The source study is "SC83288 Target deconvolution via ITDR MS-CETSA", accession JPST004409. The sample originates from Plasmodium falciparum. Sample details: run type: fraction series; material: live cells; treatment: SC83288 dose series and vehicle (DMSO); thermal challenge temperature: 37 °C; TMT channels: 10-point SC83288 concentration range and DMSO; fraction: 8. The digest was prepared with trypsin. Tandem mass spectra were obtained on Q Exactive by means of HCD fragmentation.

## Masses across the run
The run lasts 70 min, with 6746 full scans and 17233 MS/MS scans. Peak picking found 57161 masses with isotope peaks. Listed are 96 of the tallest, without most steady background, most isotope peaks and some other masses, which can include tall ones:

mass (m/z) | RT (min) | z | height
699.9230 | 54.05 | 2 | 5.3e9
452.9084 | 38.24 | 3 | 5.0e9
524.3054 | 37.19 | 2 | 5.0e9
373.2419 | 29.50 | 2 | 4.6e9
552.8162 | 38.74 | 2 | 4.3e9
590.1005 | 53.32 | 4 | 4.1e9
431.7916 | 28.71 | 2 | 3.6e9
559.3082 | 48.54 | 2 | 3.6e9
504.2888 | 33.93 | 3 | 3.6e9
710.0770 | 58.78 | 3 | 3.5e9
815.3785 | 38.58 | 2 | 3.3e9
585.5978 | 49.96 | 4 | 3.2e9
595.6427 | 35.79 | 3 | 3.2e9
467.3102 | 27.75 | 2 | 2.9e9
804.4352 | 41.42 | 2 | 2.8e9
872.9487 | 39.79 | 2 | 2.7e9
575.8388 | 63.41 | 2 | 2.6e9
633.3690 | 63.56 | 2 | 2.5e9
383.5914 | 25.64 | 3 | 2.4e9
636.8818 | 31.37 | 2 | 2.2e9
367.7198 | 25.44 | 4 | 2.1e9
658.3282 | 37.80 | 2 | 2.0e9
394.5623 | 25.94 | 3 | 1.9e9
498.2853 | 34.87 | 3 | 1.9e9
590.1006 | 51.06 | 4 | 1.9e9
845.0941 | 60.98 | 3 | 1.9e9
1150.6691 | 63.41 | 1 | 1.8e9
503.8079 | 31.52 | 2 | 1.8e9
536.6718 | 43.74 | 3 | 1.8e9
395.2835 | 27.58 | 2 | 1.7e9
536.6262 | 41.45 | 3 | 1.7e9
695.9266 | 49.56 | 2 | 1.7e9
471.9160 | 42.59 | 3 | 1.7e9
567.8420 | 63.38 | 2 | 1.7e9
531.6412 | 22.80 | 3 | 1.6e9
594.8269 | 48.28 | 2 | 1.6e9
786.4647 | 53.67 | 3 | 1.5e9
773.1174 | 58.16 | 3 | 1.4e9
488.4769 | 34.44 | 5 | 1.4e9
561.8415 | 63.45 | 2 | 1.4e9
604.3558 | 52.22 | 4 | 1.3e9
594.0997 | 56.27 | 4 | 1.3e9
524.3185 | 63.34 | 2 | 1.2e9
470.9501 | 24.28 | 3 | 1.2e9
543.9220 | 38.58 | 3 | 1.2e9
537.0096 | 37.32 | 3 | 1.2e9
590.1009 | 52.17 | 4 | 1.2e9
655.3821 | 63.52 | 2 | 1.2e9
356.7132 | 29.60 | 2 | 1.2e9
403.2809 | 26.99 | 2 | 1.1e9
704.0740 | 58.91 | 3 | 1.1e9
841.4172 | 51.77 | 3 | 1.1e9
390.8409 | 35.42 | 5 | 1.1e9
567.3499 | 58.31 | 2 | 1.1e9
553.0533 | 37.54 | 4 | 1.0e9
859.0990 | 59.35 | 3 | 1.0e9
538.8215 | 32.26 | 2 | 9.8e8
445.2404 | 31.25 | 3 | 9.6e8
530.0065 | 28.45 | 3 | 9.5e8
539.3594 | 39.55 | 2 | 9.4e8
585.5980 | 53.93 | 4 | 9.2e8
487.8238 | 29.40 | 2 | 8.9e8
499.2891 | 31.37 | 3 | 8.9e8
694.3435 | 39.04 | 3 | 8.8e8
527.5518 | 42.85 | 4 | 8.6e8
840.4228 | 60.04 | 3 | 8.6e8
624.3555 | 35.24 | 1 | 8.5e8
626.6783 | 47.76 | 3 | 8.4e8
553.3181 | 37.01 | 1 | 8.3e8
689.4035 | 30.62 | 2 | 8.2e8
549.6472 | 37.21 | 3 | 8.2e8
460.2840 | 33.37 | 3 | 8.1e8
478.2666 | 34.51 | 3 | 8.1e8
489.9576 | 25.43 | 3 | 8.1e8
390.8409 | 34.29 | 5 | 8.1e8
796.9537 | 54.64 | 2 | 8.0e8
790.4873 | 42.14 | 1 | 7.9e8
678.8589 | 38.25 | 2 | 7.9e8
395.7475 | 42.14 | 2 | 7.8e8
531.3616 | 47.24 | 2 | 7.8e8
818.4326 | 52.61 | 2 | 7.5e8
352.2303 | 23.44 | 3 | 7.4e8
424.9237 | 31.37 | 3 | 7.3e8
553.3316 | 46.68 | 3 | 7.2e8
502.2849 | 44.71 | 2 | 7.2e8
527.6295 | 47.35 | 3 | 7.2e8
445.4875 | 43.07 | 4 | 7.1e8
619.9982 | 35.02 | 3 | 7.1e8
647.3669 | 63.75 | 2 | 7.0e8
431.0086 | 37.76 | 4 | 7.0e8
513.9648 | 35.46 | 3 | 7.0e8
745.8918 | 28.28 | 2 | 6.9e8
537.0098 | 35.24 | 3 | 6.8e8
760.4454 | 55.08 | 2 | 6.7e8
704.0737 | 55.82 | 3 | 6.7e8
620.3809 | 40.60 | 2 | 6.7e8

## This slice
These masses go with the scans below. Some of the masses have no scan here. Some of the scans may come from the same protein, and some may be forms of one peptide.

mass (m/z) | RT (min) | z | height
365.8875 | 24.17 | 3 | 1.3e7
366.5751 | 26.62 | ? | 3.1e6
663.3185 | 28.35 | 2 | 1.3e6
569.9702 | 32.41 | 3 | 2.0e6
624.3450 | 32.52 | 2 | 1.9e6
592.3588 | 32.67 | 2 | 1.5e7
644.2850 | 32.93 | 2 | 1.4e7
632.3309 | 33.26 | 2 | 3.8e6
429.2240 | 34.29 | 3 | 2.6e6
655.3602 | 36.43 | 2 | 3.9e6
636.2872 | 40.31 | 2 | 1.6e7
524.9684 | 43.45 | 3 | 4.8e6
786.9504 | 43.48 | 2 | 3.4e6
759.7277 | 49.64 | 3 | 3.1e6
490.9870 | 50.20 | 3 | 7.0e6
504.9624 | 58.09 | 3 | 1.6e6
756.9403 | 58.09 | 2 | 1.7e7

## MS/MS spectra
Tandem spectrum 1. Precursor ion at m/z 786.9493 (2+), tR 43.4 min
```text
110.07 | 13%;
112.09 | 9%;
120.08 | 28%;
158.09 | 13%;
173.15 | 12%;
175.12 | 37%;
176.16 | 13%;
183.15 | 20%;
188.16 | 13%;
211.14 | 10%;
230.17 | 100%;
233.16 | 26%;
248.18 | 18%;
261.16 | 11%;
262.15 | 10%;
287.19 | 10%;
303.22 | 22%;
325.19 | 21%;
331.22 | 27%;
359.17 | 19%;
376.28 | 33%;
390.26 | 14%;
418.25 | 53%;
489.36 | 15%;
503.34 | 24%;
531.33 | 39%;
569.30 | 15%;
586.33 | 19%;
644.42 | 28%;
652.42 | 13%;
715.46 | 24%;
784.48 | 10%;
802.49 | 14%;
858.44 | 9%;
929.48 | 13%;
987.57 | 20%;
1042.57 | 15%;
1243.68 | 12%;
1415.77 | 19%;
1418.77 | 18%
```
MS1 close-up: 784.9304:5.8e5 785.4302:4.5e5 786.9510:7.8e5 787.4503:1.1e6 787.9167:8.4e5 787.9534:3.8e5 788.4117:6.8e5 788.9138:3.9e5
Best candidate: [TMT6plex]-TSILASANPINSR
Confidence in the match: firm, 99%
Identified fragments: immonium R-17 (112.09), y_1-17 (158.09), y_1 (175.12), int PI-28 (183.15), int PI (211.14), tag ion (230.17), y_2 (262.15), a_1 (303.22), int NPI (325.19), b_1 (331.22), y_3-17 (359.17), a_2 (390.26), b_2 (418.25), a_3 (503.34), b_3 (531.33), y_5-17 (569.30), y_5 (586.33), b_4 (644.42), b_5 (715.46), b_6-18 (784.48), b_6 (802.49), y_8 (858.44), y_9 (929.48), b_8 (987.57), y_10 (1042.57)

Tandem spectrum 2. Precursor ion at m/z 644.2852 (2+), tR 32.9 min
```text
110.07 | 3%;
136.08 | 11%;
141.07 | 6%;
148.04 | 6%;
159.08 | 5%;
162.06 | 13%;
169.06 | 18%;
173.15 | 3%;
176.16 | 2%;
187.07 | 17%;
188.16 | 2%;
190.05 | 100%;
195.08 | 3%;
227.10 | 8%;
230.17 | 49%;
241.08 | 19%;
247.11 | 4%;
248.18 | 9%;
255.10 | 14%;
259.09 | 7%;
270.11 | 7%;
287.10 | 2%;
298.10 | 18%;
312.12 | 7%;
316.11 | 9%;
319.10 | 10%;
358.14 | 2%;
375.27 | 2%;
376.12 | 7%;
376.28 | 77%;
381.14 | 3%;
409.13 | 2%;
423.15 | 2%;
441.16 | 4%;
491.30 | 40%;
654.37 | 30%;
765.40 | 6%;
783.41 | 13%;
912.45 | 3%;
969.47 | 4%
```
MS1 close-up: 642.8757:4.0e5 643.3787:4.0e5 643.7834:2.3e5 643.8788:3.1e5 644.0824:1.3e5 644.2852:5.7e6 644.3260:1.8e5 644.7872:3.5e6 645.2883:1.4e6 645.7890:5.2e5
Best candidate: [Acetyl]-M[Oxidation]EGEEYDK[TMT6plex]
Confidence in the match: firm, 99%
Identified fragments: immonium Y (136.08), int EG-28 (159.08), a_1 (162.06), int EG-18 (169.06), int EG (187.07), b_1 (190.05), tag ion (230.17), int EE-18 (241.08), b_2-64 (255.10), int EE (259.09), int EGE-18 (298.10), b_3-64 (312.12), int EGE (316.11), b_2 (319.10), b_3 (376.12), y_1 (376.28), b_4-64 (441.16), y_2 (491.30), y_3 (654.37), y_4-18 (765.40), y_4 (783.41), y_5 (912.45), y_6 (969.47)

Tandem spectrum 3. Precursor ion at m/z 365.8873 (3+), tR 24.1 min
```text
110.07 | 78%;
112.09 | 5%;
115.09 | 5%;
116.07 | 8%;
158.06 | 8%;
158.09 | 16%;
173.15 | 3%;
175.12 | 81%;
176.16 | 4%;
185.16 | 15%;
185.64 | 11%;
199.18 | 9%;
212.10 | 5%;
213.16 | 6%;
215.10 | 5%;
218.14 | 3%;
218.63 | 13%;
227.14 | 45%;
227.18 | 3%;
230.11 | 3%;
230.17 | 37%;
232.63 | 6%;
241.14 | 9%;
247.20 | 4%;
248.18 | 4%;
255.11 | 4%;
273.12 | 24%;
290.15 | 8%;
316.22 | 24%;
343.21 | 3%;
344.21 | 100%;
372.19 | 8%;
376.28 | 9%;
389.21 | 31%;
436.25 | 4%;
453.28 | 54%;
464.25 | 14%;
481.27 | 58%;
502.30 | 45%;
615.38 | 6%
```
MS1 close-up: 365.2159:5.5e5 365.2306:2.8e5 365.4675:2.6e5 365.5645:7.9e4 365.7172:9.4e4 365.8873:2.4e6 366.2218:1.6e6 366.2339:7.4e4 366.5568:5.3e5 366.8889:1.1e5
Best candidate: [TMT6plex]-NHIIVDR
Confidence in the match: good, 95%
Identified fragments: immonium H (110.07), immonium R-17 (112.09), y_1-17 (158.09), y_1 (175.12), int IV-28 (185.16), int II-28 (199.18), int IV (213.16), int VD (215.10), int II (227.18), tag ion (230.17), b_2-17(2+) (232.63), b_2(2+) (241.14), y_2-17 (273.12), y_2 (290.15), a_1 (316.22), b_1 (344.21), y_3-17 (372.19), y_3 (389.21), a_2 (453.28), b_2-17 (464.25), b_2 (481.27), y_4 (502.30), y_5 (615.38)

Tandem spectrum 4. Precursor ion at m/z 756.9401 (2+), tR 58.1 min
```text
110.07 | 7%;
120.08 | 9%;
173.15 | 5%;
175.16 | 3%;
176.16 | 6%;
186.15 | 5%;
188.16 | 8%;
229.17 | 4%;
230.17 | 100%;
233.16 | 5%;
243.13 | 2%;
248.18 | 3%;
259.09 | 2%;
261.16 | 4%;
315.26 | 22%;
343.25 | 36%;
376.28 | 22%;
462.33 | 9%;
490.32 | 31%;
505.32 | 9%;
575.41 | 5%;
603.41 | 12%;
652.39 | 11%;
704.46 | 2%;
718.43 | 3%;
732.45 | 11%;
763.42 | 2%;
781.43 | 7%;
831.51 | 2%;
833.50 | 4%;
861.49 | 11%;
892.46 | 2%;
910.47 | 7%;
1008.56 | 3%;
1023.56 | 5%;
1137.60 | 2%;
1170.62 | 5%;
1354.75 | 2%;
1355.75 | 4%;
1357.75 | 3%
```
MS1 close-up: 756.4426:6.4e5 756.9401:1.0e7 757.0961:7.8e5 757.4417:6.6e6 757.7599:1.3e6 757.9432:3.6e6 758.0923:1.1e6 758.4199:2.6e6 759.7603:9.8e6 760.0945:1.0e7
Best candidate: [TMT6plex]-LFIEEFEK[TMT6plex]
Confidence in the match: firm, 99%
Identified fragments: immonium F (120.08), tag ion (230.17), int FI-28 (233.16), int IE (243.13), int EE (259.09), int FI (261.16), a_1 (315.26), b_1 (343.25), y_1 (376.28), a_2 (462.33), b_2 (490.32), y_2 (505.32), a_3 (575.41), b_3 (603.41), y_3 (652.39), a_4 (704.46), b_4 (732.45), y_4-18 (763.42), y_4 (781.43), a_5 (833.50), b_5 (861.49), y_5-18 (892.46), y_5 (910.47), b_6 (1008.56), y_6 (1023.56), b_7 (1137.60), y_7 (1170.62)

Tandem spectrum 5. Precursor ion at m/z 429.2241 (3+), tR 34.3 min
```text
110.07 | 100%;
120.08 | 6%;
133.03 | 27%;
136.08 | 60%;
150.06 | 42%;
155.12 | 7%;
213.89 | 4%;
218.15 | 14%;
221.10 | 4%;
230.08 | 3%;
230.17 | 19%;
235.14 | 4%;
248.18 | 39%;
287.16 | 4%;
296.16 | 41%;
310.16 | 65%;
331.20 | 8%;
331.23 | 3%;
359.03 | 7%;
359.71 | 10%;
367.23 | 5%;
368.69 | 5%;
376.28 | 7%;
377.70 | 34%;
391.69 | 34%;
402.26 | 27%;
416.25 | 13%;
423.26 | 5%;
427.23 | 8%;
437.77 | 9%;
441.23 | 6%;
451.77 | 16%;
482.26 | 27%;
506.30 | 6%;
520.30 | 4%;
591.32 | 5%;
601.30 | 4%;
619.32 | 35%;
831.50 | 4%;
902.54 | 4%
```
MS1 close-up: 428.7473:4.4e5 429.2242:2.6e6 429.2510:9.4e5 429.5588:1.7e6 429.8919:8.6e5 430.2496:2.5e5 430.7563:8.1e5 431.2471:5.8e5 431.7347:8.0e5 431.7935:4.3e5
Best candidate: [TMT6plex]-HDHYVIAAM
Confidence in the match: firm, 99%
Identified fragments: immonium H (110.07), immonium Y (136.08), y_1 (150.06), y_2 (221.10), tag ion (230.17), b_3(2+) (310.16), b_1 (367.23), b_4(2+) (391.69), b_5(2+) (441.23), b_2 (482.26), a_3 (591.32), b_3-18 (601.30), b_3 (619.32)

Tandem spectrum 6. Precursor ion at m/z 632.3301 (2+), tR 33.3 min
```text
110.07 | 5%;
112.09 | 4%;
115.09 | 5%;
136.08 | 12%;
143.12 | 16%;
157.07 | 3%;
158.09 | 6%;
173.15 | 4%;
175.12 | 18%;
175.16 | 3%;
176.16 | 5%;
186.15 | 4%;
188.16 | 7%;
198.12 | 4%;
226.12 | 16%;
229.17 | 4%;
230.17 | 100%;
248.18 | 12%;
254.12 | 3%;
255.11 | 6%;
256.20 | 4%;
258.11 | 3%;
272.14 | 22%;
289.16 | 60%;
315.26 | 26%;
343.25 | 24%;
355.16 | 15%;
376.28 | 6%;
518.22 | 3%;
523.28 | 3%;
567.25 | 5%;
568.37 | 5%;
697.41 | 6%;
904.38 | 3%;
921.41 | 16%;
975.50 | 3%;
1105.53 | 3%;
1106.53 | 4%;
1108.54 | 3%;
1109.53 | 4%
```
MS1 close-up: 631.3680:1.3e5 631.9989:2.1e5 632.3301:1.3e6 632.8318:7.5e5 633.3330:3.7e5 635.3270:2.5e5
Best candidate: [TMT6plex]-LPQEYDNR
Confidence in the match: firm, 99%
Identified fragments: immonium R-17 (112.09), immonium Y (136.08), y_1-17 (158.09), y_1 (175.12), int PQ-28 (198.12), int PQ (226.12), tag ion (230.17), int QE (258.11), y_2-17 (272.14), y_2 (289.16), a_1 (315.26), b_1 (343.25), int PQE (355.16), int PQEY (518.22), y_4 (567.25), b_3 (568.37), b_4 (697.41), y_7-17 (904.38), y_7 (921.41), b_6 (975.50)

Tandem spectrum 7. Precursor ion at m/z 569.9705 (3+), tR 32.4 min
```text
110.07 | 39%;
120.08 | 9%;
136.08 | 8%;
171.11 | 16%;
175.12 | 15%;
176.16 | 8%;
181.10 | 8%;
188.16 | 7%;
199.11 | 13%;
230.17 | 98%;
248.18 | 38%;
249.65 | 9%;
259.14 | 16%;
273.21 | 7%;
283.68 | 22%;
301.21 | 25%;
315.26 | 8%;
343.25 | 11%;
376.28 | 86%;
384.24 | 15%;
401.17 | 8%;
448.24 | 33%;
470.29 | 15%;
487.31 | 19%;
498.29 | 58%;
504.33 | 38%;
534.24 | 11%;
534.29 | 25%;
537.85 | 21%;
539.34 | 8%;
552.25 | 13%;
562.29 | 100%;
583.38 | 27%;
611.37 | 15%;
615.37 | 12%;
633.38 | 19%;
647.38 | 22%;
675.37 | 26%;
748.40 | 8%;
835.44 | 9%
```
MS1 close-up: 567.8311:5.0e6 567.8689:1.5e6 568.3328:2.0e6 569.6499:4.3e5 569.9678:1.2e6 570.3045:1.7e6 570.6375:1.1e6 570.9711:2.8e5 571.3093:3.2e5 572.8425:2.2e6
Best candidate: [TMT6plex]-AM[Oxidation]NLPTSDEQK[TMT6plex]
Confidence in the match: firm, 99%
Identified fragments: int PT-28 (171.11), int PT-18 (181.10), int PT (199.11), tag ion (230.17), a_1 (273.21), b_1 (301.21), y_1 (376.28), b_2-64 (384.24), int PTSD (401.17), b_2 (448.24), y_2-17 (487.31), b_3-64 (498.29), y_2 (504.33), a_3 (534.29), b_3 (562.29), b_4-64 (611.37), y_3-18 (615.37), y_3 (633.38), a_4 (647.38), b_4 (675.37), y_4 (748.40), y_5 (835.44)

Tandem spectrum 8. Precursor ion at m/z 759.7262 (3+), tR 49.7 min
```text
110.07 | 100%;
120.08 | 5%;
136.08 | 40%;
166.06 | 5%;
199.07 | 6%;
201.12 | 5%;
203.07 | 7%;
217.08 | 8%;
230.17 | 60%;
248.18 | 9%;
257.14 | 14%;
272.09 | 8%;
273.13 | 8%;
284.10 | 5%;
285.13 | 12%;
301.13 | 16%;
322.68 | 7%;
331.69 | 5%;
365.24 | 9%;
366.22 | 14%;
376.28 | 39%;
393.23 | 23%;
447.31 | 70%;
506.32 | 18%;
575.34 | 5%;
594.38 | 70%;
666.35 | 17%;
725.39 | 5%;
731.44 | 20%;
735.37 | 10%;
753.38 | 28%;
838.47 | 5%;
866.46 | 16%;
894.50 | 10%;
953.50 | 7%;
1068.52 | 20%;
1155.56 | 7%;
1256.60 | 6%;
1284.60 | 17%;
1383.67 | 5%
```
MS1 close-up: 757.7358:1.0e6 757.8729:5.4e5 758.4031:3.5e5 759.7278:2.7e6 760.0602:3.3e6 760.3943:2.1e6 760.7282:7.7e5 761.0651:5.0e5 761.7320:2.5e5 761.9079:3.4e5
Best candidate: [TMT6plex]-YLC[Carbamidomethyl]SLSDSEVYHFAK[TMT6plex]
Confidence in the match: firm, 99%
Identified fragments: immonium H (110.07), immonium F (120.08), immonium Y (136.08), int SE-18 (199.07), int SL (201.12), int SD (203.07), int SE (217.08), tag ion (230.17), int HF-28 (257.14), int YH-28 (273.13), int HF (285.13), int YH (301.13), a_1 (365.24), y_4(2+) (366.22), y_1 (376.28), b_1 (393.23), y_2 (447.31), b_2 (506.32), y_3 (594.38), b_3 (666.35), a_4 (725.39), y_4 (731.44), b_4-18 (735.37), b_4 (753.38), a_5 (838.47), b_5 (866.46), y_5 (894.50), b_6 (953.50), b_7 (1068.52), b_8 (1155.56), a_9 (1256.60), b_9 (1284.60), b_10 (1383.67)

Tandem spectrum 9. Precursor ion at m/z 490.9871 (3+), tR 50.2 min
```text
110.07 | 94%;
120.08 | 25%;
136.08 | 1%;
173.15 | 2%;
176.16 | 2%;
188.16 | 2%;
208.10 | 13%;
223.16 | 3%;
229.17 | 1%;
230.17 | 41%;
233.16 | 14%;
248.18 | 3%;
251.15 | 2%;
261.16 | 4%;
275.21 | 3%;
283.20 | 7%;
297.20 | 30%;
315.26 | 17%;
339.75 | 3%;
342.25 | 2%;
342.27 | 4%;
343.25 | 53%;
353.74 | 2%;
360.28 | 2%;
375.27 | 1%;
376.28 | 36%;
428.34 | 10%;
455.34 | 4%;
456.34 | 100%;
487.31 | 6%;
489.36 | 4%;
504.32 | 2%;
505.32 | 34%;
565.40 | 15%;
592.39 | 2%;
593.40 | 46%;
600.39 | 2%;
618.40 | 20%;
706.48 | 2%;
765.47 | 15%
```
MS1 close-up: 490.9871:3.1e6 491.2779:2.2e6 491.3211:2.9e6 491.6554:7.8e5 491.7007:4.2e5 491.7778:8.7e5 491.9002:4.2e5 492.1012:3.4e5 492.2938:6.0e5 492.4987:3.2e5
Best candidate: [TMT6plex]-IIHIFIEK[TMT6plex]
Confidence in the match: firm, 99%
Identified fragments: immonium H (110.07), immonium F (120.08), int IH-28 (223.16), tag ion (230.17), int IF-28 (233.16), int IH (251.15), int IF (261.16), b_3(2+) (297.20), a_1 (315.26), b_1 (343.25), b_4(2+) (353.74), y_1 (376.28), a_2 (428.34), b_2 (456.34), y_2-18 (487.31), y_2 (505.32), a_3 (565.40), b_3 (593.40), y_3-18 (600.39), y_3 (618.40), b_4 (706.48), y_4 (765.47)

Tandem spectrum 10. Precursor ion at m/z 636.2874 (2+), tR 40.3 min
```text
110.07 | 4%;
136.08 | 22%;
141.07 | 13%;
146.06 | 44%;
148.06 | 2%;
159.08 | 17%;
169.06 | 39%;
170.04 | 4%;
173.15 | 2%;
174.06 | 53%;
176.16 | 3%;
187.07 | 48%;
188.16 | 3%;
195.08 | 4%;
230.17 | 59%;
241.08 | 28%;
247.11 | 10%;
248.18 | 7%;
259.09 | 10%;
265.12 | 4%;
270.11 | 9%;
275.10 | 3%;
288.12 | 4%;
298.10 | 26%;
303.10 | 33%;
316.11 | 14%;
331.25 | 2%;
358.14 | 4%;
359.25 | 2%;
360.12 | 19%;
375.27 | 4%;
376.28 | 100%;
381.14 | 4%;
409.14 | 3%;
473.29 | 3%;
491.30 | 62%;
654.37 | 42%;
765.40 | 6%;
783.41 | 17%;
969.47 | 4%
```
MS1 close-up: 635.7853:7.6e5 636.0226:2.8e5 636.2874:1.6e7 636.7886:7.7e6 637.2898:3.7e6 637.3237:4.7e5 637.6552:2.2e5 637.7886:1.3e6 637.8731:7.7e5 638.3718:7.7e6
Relative to scan 2, this peptide measures about 16.00 Da lighter. Shared peaks include scan 2's y_1, y_2, y_3, y_4 and y_6. Shifted by that mass: scan 2's b_1 to 174.06, b_2 to 303.10, b_3 to 360.12.
Best candidate: [Acetyl]-MEGEEYDK[TMT6plex]
Confidence in the match: firm, 99%
Identified fragments: immonium Y (136.08), a_1 (146.06), int EG-28 (159.08), int EG-18 (169.06), b_1 (174.06), int EG (187.07), tag ion (230.17), int EE-18 (241.08), int EE (259.09), a_2 (275.10), int EGE-18 (298.10), b_2 (303.10), int EGE (316.11), y_1-17 (359.25), b_3 (360.12), y_1 (376.28), y_2-18 (473.29), y_2 (491.30), y_3 (654.37), y_4-18 (765.40), y_4 (783.41), y_6 (969.47)

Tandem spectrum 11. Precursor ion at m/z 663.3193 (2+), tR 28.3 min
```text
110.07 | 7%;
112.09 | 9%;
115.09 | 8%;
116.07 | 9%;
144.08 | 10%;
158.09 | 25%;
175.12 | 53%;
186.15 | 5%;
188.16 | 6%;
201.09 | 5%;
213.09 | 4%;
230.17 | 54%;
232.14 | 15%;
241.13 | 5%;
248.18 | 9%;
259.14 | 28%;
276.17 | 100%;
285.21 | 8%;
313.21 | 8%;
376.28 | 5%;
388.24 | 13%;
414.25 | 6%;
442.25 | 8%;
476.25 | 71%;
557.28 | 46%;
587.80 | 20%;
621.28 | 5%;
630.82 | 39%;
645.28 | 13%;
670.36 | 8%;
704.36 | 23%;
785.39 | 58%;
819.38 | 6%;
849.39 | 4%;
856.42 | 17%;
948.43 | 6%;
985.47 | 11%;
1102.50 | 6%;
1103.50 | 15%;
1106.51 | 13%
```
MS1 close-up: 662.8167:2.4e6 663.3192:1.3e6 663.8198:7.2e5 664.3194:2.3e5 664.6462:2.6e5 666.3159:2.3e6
Best candidate: [TMT6plex]-M[Oxidation]EDLDAETR as its M+1 isotope
Confidence in the match: firm, 99%
Identified fragments: immonium R-17 (112.09), y_1-17 (158.09), y_1 (175.12), int AE (201.09), tag ion (230.17), y_2-17 (259.14), y_2 (276.17), b_2-64 (442.25), y_4 (476.25), b_3-64 (557.28), b_3 (621.28), precursor-64(2+) (630.82), b_4-64 (670.36), y_6 (704.36), b_5-64 (785.39), y_7 (819.38), b_5 (849.39), b_6-64 (856.42), y_8 (948.43), b_7-64 (985.47)

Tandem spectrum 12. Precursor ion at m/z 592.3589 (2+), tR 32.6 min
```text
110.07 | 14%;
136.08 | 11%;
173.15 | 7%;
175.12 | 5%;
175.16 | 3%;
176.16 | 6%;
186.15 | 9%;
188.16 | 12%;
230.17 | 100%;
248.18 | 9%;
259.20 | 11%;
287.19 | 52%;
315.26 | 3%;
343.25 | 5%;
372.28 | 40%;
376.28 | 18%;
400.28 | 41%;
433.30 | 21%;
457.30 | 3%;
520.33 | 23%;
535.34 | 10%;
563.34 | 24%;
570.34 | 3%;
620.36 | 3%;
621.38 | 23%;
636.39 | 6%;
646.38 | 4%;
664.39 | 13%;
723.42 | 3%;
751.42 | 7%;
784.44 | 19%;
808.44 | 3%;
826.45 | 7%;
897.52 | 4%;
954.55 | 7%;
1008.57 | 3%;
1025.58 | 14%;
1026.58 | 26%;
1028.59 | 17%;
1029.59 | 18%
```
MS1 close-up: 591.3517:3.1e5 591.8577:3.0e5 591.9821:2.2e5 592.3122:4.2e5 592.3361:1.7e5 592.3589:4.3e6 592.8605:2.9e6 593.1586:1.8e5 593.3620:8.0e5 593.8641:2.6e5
Best candidate: [TMT6plex]-GIYTSGK[TMT6plex]
Confidence in the match: firm, 99%
Identified fragments: immonium Y (136.08), tag ion (230.17), a_1 (259.20), b_1 (287.19), a_2 (372.28), y_1 (376.28), b_2 (400.28), y_2 (433.30), y_3 (520.33), a_3 (535.34), b_3 (563.34), y_4 (621.38), a_4 (636.39), b_4-18 (646.38), b_4 (664.39), a_5 (723.42), b_5 (751.42), y_5 (784.44), b_6 (808.44), y_6 (897.52)

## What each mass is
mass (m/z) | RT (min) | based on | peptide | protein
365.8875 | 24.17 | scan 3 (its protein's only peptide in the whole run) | [TMT6plex]-NHIIVDR | Ubiquitin-related modifier 1 homolog (Q8IHY3) (rests on one peptide)
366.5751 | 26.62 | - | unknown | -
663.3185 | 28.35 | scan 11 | [TMT6plex]-M[Oxidation]EDLDAETR as its M+1 isotope | Nuclear migration protein nudC (Q8IDW4)
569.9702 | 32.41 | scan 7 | [TMT6plex]-AM[Oxidation]NLPTSDEQK[TMT6plex] | Nuclear migration protein nudC (Q8IDW4)
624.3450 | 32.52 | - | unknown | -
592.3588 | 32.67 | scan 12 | [TMT6plex]-GIYTSGK[TMT6plex] | mcm4
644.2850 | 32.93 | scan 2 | [Acetyl]-M[Oxidation]EGEEYDK[TMT6plex] | GMPS
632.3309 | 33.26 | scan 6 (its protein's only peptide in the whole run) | [TMT6plex]-LPQEYDNR | 26S protease regulatory subunit 6A, putative (Q8II60) (rests on one peptide)
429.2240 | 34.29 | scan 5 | [TMT6plex]-HDHYVIAAM | GMPS
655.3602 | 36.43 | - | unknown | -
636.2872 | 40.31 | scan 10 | [Acetyl]-MEGEEYDK[TMT6plex] | GMPS
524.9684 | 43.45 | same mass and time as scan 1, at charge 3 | [TMT6plex]-TSILASANPINSR | mcm4
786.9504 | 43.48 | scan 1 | [TMT6plex]-TSILASANPINSR | mcm4
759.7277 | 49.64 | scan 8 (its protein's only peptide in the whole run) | [TMT6plex]-YLC[Carbamidomethyl]SLSDSEVYHFAK[TMT6plex] | pdx1 (rests on one peptide)
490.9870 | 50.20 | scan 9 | [TMT6plex]-IIHIFIEK[TMT6plex] | Nuclear migration protein nudC (Q8IDW4)
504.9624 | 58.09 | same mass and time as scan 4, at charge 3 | [TMT6plex]-LFIEEFEK[TMT6plex] | GMPS
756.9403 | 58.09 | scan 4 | [TMT6plex]-LFIEEFEK[TMT6plex] | GMPS

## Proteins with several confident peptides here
- Scans 1 and 12: 2 peptides of DNA helicase (mcm4, Q9GR06). These scans cover residues 586-592 and 667-679 of its 1005 residues.
- Scans 2, 4, 5 and 10: 3 peptides of GMP synthase [glutamine-hydrolyzing] (GMPS, Q8IJR9). These scans cover residues 1-8, 253-261 and 342-349 of its 555 residues.
- Scans 7, 9 and 11: 3 peptides of Nuclear migration protein nudC (PF3D7_1336800, Q8IDW4). These scans cover residues 281-288, 317-325 and 339-349 of its 386 residues.